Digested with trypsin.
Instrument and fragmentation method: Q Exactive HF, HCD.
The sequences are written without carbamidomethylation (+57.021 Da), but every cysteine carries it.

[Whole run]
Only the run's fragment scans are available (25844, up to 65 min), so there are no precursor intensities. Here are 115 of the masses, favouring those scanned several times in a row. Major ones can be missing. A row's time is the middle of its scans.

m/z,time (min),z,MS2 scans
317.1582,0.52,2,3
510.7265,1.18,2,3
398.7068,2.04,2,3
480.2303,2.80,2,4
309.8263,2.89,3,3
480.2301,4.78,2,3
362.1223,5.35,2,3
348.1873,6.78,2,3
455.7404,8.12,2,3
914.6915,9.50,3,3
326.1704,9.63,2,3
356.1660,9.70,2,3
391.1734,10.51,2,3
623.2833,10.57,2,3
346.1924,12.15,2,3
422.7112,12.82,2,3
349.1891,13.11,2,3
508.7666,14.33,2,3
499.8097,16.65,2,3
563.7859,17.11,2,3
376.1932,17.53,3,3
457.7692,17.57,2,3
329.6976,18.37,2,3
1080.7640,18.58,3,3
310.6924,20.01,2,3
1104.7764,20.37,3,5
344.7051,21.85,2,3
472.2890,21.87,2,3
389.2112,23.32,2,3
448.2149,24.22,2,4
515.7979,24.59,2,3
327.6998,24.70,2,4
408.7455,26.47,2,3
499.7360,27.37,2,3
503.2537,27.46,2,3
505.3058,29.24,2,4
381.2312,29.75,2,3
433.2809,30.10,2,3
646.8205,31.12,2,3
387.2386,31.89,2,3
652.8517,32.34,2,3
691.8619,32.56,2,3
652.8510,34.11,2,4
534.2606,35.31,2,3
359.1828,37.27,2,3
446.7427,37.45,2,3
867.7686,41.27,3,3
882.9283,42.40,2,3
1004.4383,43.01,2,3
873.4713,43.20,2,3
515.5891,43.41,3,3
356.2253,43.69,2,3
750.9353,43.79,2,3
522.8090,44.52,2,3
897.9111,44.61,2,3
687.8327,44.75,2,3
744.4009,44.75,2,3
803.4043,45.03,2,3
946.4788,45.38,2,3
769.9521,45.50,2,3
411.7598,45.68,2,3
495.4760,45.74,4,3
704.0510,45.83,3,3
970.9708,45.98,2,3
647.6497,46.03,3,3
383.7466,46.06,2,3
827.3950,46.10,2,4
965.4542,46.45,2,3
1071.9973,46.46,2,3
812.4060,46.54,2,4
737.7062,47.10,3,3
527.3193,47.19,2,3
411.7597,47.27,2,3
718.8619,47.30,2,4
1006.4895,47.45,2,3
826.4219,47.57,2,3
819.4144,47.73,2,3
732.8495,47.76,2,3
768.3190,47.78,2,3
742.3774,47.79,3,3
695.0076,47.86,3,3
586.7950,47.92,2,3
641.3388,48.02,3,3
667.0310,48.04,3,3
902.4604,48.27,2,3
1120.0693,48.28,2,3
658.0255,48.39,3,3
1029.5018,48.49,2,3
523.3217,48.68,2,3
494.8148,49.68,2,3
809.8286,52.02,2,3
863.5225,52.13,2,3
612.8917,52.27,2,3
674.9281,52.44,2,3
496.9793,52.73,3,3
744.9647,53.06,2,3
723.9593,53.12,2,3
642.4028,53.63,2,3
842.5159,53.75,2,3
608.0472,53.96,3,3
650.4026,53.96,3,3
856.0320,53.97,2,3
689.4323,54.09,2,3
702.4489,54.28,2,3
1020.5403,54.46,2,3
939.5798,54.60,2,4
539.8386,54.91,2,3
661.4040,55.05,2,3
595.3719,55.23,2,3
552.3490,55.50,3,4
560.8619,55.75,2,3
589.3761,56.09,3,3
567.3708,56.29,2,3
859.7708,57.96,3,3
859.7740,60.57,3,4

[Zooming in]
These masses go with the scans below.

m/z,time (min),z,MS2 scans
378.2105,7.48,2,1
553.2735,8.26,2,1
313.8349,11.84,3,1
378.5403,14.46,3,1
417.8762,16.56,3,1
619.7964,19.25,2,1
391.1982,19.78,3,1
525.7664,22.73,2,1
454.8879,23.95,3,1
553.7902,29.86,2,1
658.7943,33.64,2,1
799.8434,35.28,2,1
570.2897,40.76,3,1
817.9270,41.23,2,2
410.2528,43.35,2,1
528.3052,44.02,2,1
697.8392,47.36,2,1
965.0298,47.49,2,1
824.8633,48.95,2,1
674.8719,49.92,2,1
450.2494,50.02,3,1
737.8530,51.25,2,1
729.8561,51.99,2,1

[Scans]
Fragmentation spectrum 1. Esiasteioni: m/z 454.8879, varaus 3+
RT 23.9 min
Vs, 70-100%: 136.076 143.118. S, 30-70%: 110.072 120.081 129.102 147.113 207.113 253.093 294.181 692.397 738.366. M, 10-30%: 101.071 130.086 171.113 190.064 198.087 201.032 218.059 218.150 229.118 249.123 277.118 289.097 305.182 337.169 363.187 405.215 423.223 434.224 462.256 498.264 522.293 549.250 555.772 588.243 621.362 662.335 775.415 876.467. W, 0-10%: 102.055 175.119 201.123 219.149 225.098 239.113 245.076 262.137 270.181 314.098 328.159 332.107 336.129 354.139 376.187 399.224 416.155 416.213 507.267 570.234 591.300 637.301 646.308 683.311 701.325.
Ions assigned: 147.113 y1, 218.150 y2, 305.182 y3, 434.224 y4, 549.250 y5, 662.335 y6, 775.415 y7, 876.467 y8, 507.267 y9++, 646.308 y11++, 588.243 b5, 701.325 b6, 129.102 y1-H2O, 130.086 y1-NH3, 201.123 y2-NH3, 416.213 y4-H2O, 498.264 y9-H2O++, 555.772 y10-H2O++, 637.301 y11-H2O++, 570.234 b5-H2O, 683.311 b6-H2O, 207.113 a2, 225.098 internal DH-CO, 229.118 internal LD, 239.113 internal HT, 245.076 internal DE, 253.093 internal DH, 314.098 internal DES-H2O, 332.107 internal DES, 336.129 internal DHT-H2O, 354.139 internal DHT, 416.155 internal YDH, 102.055 Imm-E, 110.072 Imm-H, 136.076 Imm-Y
Best hit: AYDHTLLDESAK (confidence 0.99)
Probable co-eluting peptide: AVFEVTDK, 2+, precursor 454.74. Ions: 171.113 b2, 262.137 y2, 363.187 y3, 462.256 y4, 591.300 y5, 738.366 y6

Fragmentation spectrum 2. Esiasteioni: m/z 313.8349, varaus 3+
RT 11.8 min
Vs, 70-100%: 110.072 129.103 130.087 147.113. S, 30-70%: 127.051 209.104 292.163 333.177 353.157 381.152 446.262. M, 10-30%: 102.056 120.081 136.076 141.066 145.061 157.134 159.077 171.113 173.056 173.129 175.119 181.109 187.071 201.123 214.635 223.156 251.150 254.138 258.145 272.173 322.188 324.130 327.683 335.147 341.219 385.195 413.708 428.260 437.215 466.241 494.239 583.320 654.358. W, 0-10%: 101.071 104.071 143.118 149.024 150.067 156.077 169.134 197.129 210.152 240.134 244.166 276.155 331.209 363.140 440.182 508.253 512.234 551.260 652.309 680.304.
Ions assigned: 147.113 y1, 276.155 y2, 333.177 y3, 446.262 y4, 583.320 y5, 292.163 y5++, 654.358 y6, 327.683 y6++, 385.195 y7++, 413.708 y8++, 171.113 b2, 494.239 b5, 129.103 y1-H2O, 130.087 y1-NH3, 143.118 a2, 258.145 a3, 466.241 a5, 145.061 internal GD-CO, 159.077 internal DA-CO, 173.056 internal GD, 181.109 internal AH-CO, 187.071 internal DA, 209.104 internal AH, 223.156 internal HI-CO, 251.150 internal HI, 322.188 internal AHI, 324.130 internal DAH, 381.152 internal GDAH, 437.215 internal DAHI, 102.056 Imm-E, 110.072 Imm-H
Best hit: LGDAHIGEK (confidence 0.99)

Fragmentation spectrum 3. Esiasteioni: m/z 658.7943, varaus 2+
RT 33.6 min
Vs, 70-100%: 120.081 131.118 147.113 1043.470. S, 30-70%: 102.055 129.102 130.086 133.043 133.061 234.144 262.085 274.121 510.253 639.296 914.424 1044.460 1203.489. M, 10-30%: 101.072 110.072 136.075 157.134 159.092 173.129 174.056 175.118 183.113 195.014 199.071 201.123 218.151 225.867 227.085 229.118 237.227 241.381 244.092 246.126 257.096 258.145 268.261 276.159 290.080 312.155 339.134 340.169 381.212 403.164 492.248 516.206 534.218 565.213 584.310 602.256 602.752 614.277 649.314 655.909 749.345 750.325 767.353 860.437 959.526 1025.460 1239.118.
Ions assigned: 147.113 y1, 234.144 y2, 381.212 y3, 510.253 y4, 639.296 y5, 767.353 y6, 914.424 y7, 1043.470 y8, 1203.489 y9, 602.256 y9++, 274.121 b2, 403.164 b3, 129.102 y1-H2O, 130.086 y1-NH3, 492.248 y4-H2O, 749.345 y6-H2O, 750.325 y6-NH3, 1025.460 y8-H2O, 246.126 a2, 262.085 internal CE-CO, 290.080 internal CE, 534.218 internal EFQE, 101.072 Imm-Q, 102.055 Imm-E, 120.081 Imm-F, 133.043 Imm-C(cam)
Best hit: ICEFQEEFSK (confidence 0.99)

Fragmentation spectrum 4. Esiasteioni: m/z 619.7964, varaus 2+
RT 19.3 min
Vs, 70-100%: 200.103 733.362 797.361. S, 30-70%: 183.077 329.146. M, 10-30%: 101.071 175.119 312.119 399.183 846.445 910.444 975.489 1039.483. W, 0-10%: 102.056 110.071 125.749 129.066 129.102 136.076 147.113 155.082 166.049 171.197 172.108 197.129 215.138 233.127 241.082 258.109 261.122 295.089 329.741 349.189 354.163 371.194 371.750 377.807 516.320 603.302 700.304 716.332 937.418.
Ions assigned: 175.119 y1, 700.304 y5, 797.361 y6, 399.183 y6++, 910.444 y7, 1039.483 y8, 200.103 b2, 329.146 b3, 733.362 y6-CH4SO, 846.445 y7-CH4SO, 975.489 y8-CH4SO, 183.077 b2-NH3, 312.119 b3-NH3, 172.108 a2, 258.109 internal QE, 371.194 internal QEL, 101.071 Imm-Q, 102.056 Imm-E, 136.076 Imm-Y
Best hit: AQELPSM(+15.99)YQR (confidence 0.99)

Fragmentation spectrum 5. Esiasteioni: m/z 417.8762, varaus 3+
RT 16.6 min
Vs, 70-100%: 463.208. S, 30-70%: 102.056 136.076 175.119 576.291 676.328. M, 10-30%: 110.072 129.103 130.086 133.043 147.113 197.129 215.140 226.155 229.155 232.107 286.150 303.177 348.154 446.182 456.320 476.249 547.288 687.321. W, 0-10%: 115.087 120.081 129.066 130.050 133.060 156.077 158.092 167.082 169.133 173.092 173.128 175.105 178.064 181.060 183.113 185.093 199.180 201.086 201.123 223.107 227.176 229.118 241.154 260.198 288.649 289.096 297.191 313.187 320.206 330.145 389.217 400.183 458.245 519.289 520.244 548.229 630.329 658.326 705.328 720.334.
Ions assigned: 175.119 y1, 303.177 y2, 463.208 y3, 232.107 y3++, 576.291 y4, 288.649 y4++, 705.328 y5, 226.155 b2, 313.187 b3, 476.249 b4, 547.288 b5, 676.328 b6, 158.092 y1-NH3, 286.150 y2-NH3, 446.182 y3-NH3, 687.321 y5-H2O, 519.289 a5, 167.082 internal PS-H2O, 173.092 internal AE-CO, 185.093 internal PS, 201.086 internal AE, 289.096 internal CQ, 330.145 internal PSY-H2O, 348.154 internal PSY, 102.056 Imm-E, 133.043 Imm-C(cam), 136.076 Imm-Y
Best hit: KPSYAEICQR (confidence 0.99)

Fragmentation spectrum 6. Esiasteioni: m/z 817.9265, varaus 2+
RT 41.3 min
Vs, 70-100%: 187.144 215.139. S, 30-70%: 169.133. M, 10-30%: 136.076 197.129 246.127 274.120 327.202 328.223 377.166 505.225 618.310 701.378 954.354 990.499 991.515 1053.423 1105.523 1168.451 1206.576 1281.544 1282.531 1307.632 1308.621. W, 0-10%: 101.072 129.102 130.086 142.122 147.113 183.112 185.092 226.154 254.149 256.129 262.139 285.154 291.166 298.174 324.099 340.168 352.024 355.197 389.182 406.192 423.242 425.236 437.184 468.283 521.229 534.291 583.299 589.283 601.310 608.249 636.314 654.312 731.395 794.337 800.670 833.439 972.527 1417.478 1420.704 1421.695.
Ions assigned: 147.113 y1, 262.139 y2, 377.166 y3, 505.225 y5, 618.310 y6, 731.395 y7, 990.499 y10, 1105.523 y11, 1206.576 y12, 1307.632 y13, 654.312 y13++, 1420.704 y14, 215.139 b2, 328.223 b3, 129.102 y1-H2O, 130.086 y1-NH3, 197.129 b2-H2O, 187.144 a2
Best hit: TLITTDGTTLLGADDK (confidence 0.99)

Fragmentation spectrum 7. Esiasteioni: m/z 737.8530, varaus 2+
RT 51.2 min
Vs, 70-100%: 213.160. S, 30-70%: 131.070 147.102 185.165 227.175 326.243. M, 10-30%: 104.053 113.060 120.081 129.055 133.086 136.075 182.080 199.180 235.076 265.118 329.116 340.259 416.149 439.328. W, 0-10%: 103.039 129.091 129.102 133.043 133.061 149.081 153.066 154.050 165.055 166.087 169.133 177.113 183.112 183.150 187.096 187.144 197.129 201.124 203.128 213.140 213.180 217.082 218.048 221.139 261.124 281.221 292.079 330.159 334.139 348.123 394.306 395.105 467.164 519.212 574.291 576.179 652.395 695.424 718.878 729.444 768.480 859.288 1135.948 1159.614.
Ions assigned: 182.080 y1, 329.116 y2, 416.149 y3, 576.179 y4, 213.160 b2, 326.243 b3, 439.328 b4, 768.480 b7, 265.118 y2-CH4SO, 185.165 a2, 199.180 internal LL-CO, 217.082 internal TD, 227.175 internal LL, 235.076 internal SM(+15.99), 292.079 internal MC, 340.259 internal LLL, 348.123 internal TDM, 395.105 internal CSM(+15.99), 104.053 Imm-M, 133.043 Imm-C(cam), 136.075 Imm-Y
Best hit: VLLLITDMCSM(+15.99)Y (confidence 0.99)

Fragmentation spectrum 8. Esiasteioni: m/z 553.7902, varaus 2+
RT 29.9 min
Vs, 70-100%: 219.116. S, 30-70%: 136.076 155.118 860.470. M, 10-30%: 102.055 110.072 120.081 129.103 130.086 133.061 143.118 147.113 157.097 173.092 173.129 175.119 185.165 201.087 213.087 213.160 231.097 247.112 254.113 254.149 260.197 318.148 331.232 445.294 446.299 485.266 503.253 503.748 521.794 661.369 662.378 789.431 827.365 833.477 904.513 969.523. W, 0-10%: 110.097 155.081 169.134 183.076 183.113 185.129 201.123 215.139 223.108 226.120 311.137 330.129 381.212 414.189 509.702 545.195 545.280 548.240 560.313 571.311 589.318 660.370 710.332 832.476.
Ions assigned: 147.113 y1, 260.197 y2, 331.232 y3, 589.318 y5, 789.431 y7, 860.470 y8, 247.112 b2, 318.148 b3, 129.103 y1-H2O, 130.086 y1-NH3, 571.311 y5-H2O, 183.113 b2-CH4SO, 254.149 b3-CH4SO, 219.116 a2, 521.794 p-CH4SO++, 545.280 p-NH3++, 330.129 internal EEA, 102.055 Imm-E
Best hit: M(+15.99)VASIEEAIK (confidence 0.99)

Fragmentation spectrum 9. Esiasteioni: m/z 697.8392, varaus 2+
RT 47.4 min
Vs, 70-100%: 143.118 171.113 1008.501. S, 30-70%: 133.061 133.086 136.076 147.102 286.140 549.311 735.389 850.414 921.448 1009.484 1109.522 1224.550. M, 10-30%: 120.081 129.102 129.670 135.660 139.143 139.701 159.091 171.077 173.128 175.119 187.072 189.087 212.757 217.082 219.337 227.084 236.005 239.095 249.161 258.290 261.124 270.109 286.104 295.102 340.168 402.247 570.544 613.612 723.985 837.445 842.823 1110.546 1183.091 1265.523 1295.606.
Ions assigned: 175.119 y1, 402.247 y3, 549.311 y4, 735.389 y5, 850.414 y6, 921.448 y7, 1008.501 y8, 1109.522 y9, 1224.550 y10, 1295.606 y11, 171.113 b2, 286.140 b3, 143.118 a2, 171.077 internal TS-H2O, 187.072 internal AD, 189.087 internal TS, 217.082 internal DT, 120.081 Imm-F, 159.091 Imm-W
Best hit: VADTSADWFNIR (confidence 0.99)

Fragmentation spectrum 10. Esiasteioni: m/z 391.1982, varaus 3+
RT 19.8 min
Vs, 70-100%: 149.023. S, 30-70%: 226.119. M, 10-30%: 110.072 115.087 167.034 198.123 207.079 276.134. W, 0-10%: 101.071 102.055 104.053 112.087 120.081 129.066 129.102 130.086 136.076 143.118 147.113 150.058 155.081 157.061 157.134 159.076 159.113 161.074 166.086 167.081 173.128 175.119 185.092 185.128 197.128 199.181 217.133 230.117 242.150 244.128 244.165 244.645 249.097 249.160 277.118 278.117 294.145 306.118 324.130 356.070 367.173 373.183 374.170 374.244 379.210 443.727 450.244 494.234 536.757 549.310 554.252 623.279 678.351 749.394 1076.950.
Ions assigned: 175.119 y1, 379.210 y3, 450.244 y4, 549.310 y5, 678.351 y6, 749.394 y7, 443.727 y8++, 536.757 y10++, 494.234 b5, 623.279 b6, 129.102 a2, 102.055 Imm-E, 110.072 Imm-H, 112.087 Imm-R-NH3, 120.081 Imm-F
Best hit: VGEHAEVAGFR (confidence 0.90)

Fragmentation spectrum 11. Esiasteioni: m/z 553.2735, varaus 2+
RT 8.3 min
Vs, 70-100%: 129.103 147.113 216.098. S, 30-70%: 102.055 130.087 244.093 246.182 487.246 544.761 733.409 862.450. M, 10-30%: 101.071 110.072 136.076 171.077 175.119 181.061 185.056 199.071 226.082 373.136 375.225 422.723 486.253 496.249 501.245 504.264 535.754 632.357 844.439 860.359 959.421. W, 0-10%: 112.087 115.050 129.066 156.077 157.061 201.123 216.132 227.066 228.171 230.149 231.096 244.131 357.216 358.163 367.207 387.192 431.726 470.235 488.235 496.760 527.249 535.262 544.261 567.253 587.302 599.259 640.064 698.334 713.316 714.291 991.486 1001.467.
Ions assigned: 147.113 y1, 246.182 y2, 375.225 y3, 504.264 y4, 632.357 y5, 733.409 y6, 367.207 y6++, 862.450 y7, 431.726 y7++, 991.486 y8, 496.249 y8++, 244.093 b2, 373.136 b3, 860.359 b7, 959.421 b8, 129.103 y1-H2O, 130.087 y1-NH3, 228.171 y2-H2O, 357.216 y3-H2O, 486.253 y4-H2O, 487.246 y4-NH3, 844.439 y7-H2O, 422.723 y7-H2O++, 226.082 b2-H2O, 227.066 b2-NH3, 713.316 b6-H2O, 714.291 b6-NH3, 216.098 a2, 544.261 p-H2O++, 544.761 p-NH3++, 230.149 internal TK, 231.096 internal ET, 488.235 internal EETK, 102.055 Imm-E
Best hit: NEETKEEVK (confidence 0.99)

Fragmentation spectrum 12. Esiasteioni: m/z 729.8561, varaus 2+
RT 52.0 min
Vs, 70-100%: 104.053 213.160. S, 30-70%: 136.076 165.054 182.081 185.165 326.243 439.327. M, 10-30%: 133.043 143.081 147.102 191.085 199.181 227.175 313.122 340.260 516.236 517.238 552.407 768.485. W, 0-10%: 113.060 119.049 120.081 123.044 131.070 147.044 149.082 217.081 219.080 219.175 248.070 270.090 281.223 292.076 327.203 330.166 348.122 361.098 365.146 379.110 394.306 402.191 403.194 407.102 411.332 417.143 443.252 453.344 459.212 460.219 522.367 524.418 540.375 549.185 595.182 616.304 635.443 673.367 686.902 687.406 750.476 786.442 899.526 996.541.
Against scan 7, this peptide measures about 15.99 Da lighter. Recurring here: scan 7's b2, b3, b4, b7 and y1. Moved by the same mass: that scan's y2 to 313.122.
Ions assigned: 182.081 y1, 313.122 y2, 213.160 b2, 326.243 b3, 439.327 b4, 552.407 b5, 768.485 b7, 899.526 b8, 635.443 b6-H2O, 750.476 b7-H2O, 185.165 a2, 411.332 a4, 524.418 a5, 191.085 internal SM-CO, 199.181 internal LL-CO, 217.081 internal TD, 219.080 internal SM, 227.175 internal LL, 248.070 internal CS, 292.076 internal MC, 330.166 internal ITD, 340.260 internal LLL, 348.122 internal TDM, 361.098 internal MCS-H2O, 379.110 internal MCS, 407.102 internal DMC, 443.252 internal LITD, 453.344 internal LLLI, 104.053 Imm-M, 133.043 Imm-C(cam), 136.076 Imm-Y
Best hit: VLLLITDMCSMY (confidence 0.99)

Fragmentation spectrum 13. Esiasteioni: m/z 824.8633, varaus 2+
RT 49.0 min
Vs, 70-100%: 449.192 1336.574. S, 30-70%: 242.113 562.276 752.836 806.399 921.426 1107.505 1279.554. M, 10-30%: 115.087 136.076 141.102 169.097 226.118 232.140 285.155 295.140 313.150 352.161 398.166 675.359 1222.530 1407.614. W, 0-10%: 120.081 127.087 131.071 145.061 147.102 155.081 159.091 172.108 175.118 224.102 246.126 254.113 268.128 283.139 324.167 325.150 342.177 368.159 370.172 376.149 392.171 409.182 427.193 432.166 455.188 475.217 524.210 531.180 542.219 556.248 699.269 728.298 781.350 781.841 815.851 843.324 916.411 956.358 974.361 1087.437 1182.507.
Ions assigned: 175.118 y1, 232.140 y2, 392.171 y3, 449.192 y4, 562.276 y5, 675.359 y6, 806.399 y7, 921.426 y8, 1107.505 y9, 1222.530 y10, 1279.554 y11, 1336.574 y12, 1407.614 y13, 752.836 y14++, 781.350 y15++, 145.061 b2, 242.113 b3, 313.150 b4, 370.172 b5, 427.193 b6, 542.219 b7, 728.298 b8, 843.324 b9, 974.361 b10, 432.166 y4-NH3, 224.102 b3-H2O, 295.140 b4-H2O, 352.161 b5-H2O, 409.182 b6-H2O, 524.210 b7-H2O, 956.358 b10-H2O, 285.155 a4, 342.177 a5, 815.851 p-H2O++, 127.087 internal GP-CO, 141.102 internal PA-CO, 155.081 internal GP, 169.097 internal PA, 226.118 internal GPA, 283.139 internal GPAG, 398.166 internal PAGGD, 159.091 Imm-W
Best hit: SGPAGGDWDMLIGCGR (confidence 0.99)

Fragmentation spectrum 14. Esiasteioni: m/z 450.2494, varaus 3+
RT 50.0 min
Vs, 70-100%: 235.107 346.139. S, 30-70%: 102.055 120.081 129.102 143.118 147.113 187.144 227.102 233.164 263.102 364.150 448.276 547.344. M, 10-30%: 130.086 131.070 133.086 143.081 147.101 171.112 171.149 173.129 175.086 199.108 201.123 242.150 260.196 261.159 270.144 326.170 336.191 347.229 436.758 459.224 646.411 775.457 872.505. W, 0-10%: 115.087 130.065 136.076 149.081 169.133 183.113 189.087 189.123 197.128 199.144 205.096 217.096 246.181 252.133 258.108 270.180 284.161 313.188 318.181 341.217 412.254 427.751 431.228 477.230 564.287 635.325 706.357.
Ions assigned: 147.113 y1, 260.196 y2, 347.229 y3, 448.276 y4, 547.344 y5, 646.411 y6, 775.457 y7, 872.505 y8, 436.758 y8++, 263.102 b2, 364.150 b3, 477.230 b4, 129.102 y1-H2O, 130.086 y1-NH3, 427.751 y8-H2O++, 346.139 b3-H2O, 459.224 b4-H2O, 235.107 a2, 171.149 internal VV-CO, 173.129 internal VT-CO, 183.113 internal VT-H2O, 189.087 internal TS, 199.108 internal PE-CO, 199.144 internal VV, 201.123 internal VT, 227.102 internal PE, 326.170 internal PEV, 102.055 Imm-E, 120.081 Imm-F
Best hit: DFTIPEVVTSIK (confidence 0.99)

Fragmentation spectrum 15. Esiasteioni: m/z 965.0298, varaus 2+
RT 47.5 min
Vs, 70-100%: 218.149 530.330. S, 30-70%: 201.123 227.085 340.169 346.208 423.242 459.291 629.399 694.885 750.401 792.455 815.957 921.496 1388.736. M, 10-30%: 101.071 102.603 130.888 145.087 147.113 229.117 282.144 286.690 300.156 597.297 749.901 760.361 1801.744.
Ions assigned: no ion series assigned
Best hit: no reliable match

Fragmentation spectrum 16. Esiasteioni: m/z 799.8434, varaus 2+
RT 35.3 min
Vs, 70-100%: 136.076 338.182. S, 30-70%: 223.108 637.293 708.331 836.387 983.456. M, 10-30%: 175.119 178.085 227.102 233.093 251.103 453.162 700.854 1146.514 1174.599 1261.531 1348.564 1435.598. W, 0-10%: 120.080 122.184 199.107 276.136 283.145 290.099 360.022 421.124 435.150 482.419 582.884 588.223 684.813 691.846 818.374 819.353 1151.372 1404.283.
Ions assigned: 175.119 y1, 338.182 y2, 637.293 y5, 708.331 y6, 836.387 y7, 983.456 y8, 1146.514 y9, 1261.531 y10, 1348.564 y11, 1435.598 y12, 251.103 b2, 453.162 b4, 818.374 y7-H2O, 819.353 y7-NH3, 233.093 b2-H2O, 435.150 b4-H2O, 223.108 a2, 276.136 internal FQ, 290.099 internal SSD, 120.080 Imm-F, 136.076 Imm-Y
Best hit: YSSDYFQAPSDYR (confidence 0.99)

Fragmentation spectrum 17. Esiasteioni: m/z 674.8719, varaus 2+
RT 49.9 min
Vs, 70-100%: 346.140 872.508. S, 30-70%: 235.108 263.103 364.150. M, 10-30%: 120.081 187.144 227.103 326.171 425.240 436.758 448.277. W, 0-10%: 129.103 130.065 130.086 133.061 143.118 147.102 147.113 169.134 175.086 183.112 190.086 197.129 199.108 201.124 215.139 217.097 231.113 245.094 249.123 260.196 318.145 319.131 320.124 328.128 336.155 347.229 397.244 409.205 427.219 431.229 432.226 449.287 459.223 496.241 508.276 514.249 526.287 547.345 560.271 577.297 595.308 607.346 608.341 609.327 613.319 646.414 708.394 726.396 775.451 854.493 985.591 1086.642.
Same neutral mass as scan 14, in a different charge state and at about the same time. Recurring here: scan 14's y2, y3, y4, y5, y6, y7, y8 and y8++.
Ions assigned: 147.113 y1, 260.196 y2, 347.229 y3, 448.277 y4, 547.345 y5, 646.414 y6, 775.451 y7, 872.508 y8, 436.758 y8++, 985.591 y9, 1086.642 y10, 263.103 b2, 364.150 b3, 129.103 y1-H2O, 130.086 y1-NH3, 854.493 y8-H2O, 245.094 b2-H2O, 346.140 b3-H2O, 459.223 b4-H2O, 235.108 a2, 336.155 a3, 183.112 internal VT-H2O, 187.144 internal TI-CO, 197.129 internal TI-H2O, 199.108 internal PE-CO, 201.124 internal VT, 215.139 internal TI, 227.103 internal PE, 231.113 internal FT-H2O, 249.123 internal FT, 326.171 internal PEV, 425.240 internal PEVV, 526.287 internal PEVVT, 613.319 internal PEVVTS, 120.081 Imm-F
Best hit: DFTIPEVVTSIK (confidence 0.99)

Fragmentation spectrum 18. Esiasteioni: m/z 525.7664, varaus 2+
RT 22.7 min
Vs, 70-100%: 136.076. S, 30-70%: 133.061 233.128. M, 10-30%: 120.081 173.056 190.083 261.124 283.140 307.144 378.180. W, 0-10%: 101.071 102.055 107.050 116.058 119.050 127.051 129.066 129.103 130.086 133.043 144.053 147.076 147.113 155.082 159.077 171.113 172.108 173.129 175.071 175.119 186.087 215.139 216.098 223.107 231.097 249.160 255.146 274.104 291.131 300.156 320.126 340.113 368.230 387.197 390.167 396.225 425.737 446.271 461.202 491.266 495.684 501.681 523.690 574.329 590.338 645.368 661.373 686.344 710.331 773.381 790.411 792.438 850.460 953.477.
Ions assigned: 147.113 y1, 307.144 y2, 378.180 y3, 491.266 y4, 590.338 y5, 661.373 y6, 790.411 y7, 953.477 y8, 261.124 b2, 390.167 b3, 461.202 b4, 129.103 y1-H2O, 130.086 y1-NH3, 773.381 y7-NH3, 387.197 y7-NH3++, 233.128 a2, 171.113 internal AV, 300.156 internal EAV, 102.055 Imm-E, 133.043 Imm-C(cam), 136.076 Imm-Y
Best hit: PYEAVIACK (confidence 0.99)

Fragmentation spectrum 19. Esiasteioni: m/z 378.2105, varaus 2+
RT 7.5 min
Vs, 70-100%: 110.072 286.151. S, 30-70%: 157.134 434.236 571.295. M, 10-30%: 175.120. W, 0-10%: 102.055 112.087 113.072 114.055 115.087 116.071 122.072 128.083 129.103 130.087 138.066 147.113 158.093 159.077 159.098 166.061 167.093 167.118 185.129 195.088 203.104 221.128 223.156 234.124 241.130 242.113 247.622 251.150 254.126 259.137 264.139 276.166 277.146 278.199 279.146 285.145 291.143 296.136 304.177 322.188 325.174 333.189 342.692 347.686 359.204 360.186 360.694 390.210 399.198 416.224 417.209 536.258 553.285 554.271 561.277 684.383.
Ions assigned: 175.120 y1, 276.166 y2, 434.236 y4, 571.295 y5, 286.151 y5++, 684.383 y6, 342.692 y6++, 185.129 b2, 322.188 b3, 158.093 y1-NH3, 259.137 y2-NH3, 359.204 y3-H2O, 360.186 y3-NH3, 416.224 y4-H2O, 417.209 y4-NH3, 553.285 y5-H2O, 554.271 y5-NH3, 277.146 y5-H2O++, 167.118 b2-H2O, 304.177 b3-H2O, 157.134 a2, 159.077 internal GT, 167.093 internal HG-CO, 195.088 internal HG, 203.104 internal TT, 223.156 internal IH-CO, 251.150 internal IH, 296.136 internal HGT, 110.072 Imm-H, 112.087 Imm-R-NH3
Best hit: AIHGTTR (confidence 0.95)

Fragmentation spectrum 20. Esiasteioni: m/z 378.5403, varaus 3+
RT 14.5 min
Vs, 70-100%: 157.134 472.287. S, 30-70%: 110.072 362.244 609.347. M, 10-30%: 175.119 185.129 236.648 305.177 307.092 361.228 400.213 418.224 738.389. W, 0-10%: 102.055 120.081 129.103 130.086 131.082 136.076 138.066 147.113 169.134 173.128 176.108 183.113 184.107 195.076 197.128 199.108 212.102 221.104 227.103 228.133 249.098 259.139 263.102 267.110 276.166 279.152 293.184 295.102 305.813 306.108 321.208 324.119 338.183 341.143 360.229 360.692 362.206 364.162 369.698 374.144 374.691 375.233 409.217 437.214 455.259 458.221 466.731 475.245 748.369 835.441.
Ions assigned: 175.119 y1, 276.166 y2, 375.233 y3, 472.287 y4, 236.648 y4++, 609.347 y5, 305.177 y5++, 738.389 y6, 369.698 y6++, 835.441 y7, 418.224 y7++, 279.152 y7+++, 475.245 y8++, 185.129 b2, 259.139 y2-NH3, 455.259 y4-NH3, 228.133 y4-NH3++, 360.692 y6-H2O++, 409.217 y7-H2O++, 466.731 y8-NH3++, 157.134 a2, 169.134 internal PV-CO, 184.107 internal NP-CO, 197.128 internal PV, 199.108 internal PE-CO, 212.102 internal NP, 227.103 internal PE, 249.098 internal EH-H2O, 267.110 internal EH, 341.143 internal NPE, 364.162 internal PEH, 102.055 Imm-E, 110.072 Imm-H
Best hit: ALNPEHPVTR (confidence 0.99)

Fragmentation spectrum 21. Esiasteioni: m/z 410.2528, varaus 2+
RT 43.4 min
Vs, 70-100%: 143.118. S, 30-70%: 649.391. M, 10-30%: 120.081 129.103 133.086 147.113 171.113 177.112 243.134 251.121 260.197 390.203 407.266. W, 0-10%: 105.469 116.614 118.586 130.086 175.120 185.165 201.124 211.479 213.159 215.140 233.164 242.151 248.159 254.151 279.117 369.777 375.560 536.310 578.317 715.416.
Ions assigned: 147.113 y1, 260.197 y2, 407.266 y3, 536.310 y4, 649.391 y5, 171.113 b2, 129.103 y1-H2O, 130.086 y1-NH3, 143.118 a2, 215.140 internal LE-CO, 243.134 internal LE, 390.203 internal LEF, 120.081 Imm-F
Best hit: VALEFLK (confidence 0.80) or AVLEFLK (confidence 0.05) or anything else (confidence 0.15)
Another sequence also explains some of the peaks.

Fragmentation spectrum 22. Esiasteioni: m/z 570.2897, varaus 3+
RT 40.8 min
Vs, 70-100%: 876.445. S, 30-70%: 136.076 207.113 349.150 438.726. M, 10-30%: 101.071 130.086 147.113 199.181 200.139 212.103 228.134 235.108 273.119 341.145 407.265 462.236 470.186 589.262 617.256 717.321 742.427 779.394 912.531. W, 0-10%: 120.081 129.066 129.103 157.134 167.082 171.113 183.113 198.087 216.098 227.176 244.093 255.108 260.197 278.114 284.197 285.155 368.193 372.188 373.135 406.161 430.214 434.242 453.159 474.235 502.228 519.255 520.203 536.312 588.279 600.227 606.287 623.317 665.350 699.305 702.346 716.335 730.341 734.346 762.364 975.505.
Ions assigned: 147.113 y1, 260.197 y2, 407.265 y3, 536.312 y4, 665.350 y5, 779.394 y6, 876.445 y7, 438.726 y7++, 975.505 y8, 235.108 b2, 349.150 b3, 462.236 b4, 519.255 b5, 606.287 b6, 734.346 b7, 129.103 y1-H2O, 130.086 y1-NH3, 762.364 y6-NH3, 430.214 y7-NH3++, 502.228 b5-NH3, 588.279 b6-H2O, 589.262 b6-NH3, 716.335 b7-H2O, 717.321 b7-NH3, 207.113 a2, 434.242 a4, 171.113 internal LG, 198.087 internal SQ-H2O, 200.139 internal NL-CO, 212.103 internal PN, 216.098 internal SQ, 228.134 internal NL, 244.093 internal NE, 255.108 internal GSQ-H2O, 273.119 internal GSQ, 278.114 internal YN, 285.155 internal NLG, 341.145 internal PNE, 372.188 internal NLGS, 373.135 internal NEE, 406.161 internal EEF, 470.186 internal PNEE, 520.203 internal NEEF, 617.256 internal PNEEF, 730.341 internal PNEEFI, 101.071 Imm-Q, 120.081 Imm-F, 136.076 Imm-Y
Best hit: AYNLGSQVPNEEFIK (confidence 0.99)

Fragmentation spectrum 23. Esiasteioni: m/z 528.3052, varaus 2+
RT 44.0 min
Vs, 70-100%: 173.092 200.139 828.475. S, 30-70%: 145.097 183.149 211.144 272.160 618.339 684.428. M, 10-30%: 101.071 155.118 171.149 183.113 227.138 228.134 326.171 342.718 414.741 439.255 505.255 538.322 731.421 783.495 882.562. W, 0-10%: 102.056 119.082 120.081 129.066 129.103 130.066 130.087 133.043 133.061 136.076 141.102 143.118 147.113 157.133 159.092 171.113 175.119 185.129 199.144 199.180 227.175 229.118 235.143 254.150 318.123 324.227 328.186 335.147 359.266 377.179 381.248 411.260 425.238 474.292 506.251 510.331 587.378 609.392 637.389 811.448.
Ions assigned: 175.119 y1, 335.147 y2, 505.255 y4, 618.339 y5, 731.421 y6, 828.475 y7, 414.741 y7++, 228.134 b2, 318.123 y2-NH3, 811.448 y7-NH3, 200.139 a2, 324.227 internal IPI, 381.248 internal PILG, 133.043 Imm-C(cam)
Best hit: NIPILGICR (confidence 0.95)

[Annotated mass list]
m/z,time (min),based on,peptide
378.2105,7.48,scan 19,AIHGTTR
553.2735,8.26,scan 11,NEETKEEVK
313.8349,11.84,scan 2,LGDAHIGEK
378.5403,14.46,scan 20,ALNPEHPVTR
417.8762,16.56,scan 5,KPSYAEICQR
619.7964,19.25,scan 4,AQELPSM(+15.99)YQR
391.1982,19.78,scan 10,VGEHAEVAGFR
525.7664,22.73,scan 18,PYEAVIACK
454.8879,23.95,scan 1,AYDHTLLDESAK
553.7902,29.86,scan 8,M(+15.99)VASIEEAIK
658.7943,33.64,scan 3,ICEFQEEFSK
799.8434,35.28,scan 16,YSSDYFQAPSDYR
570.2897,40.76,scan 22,AYNLGSQVPNEEFIK
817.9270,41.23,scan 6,TLITTDGTTLLGADDK
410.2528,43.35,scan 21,VALEFLK (uncertain)
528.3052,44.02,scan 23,NIPILGICR
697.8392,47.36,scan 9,VADTSADWFNIR
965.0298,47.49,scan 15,unlabelled
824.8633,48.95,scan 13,SGPAGGDWDMLIGCGR
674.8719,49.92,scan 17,DFTIPEVVTSIK
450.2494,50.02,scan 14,DFTIPEVVTSIK
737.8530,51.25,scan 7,VLLLITDMCSM(+15.99)Y
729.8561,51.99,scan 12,VLLLITDMCSMY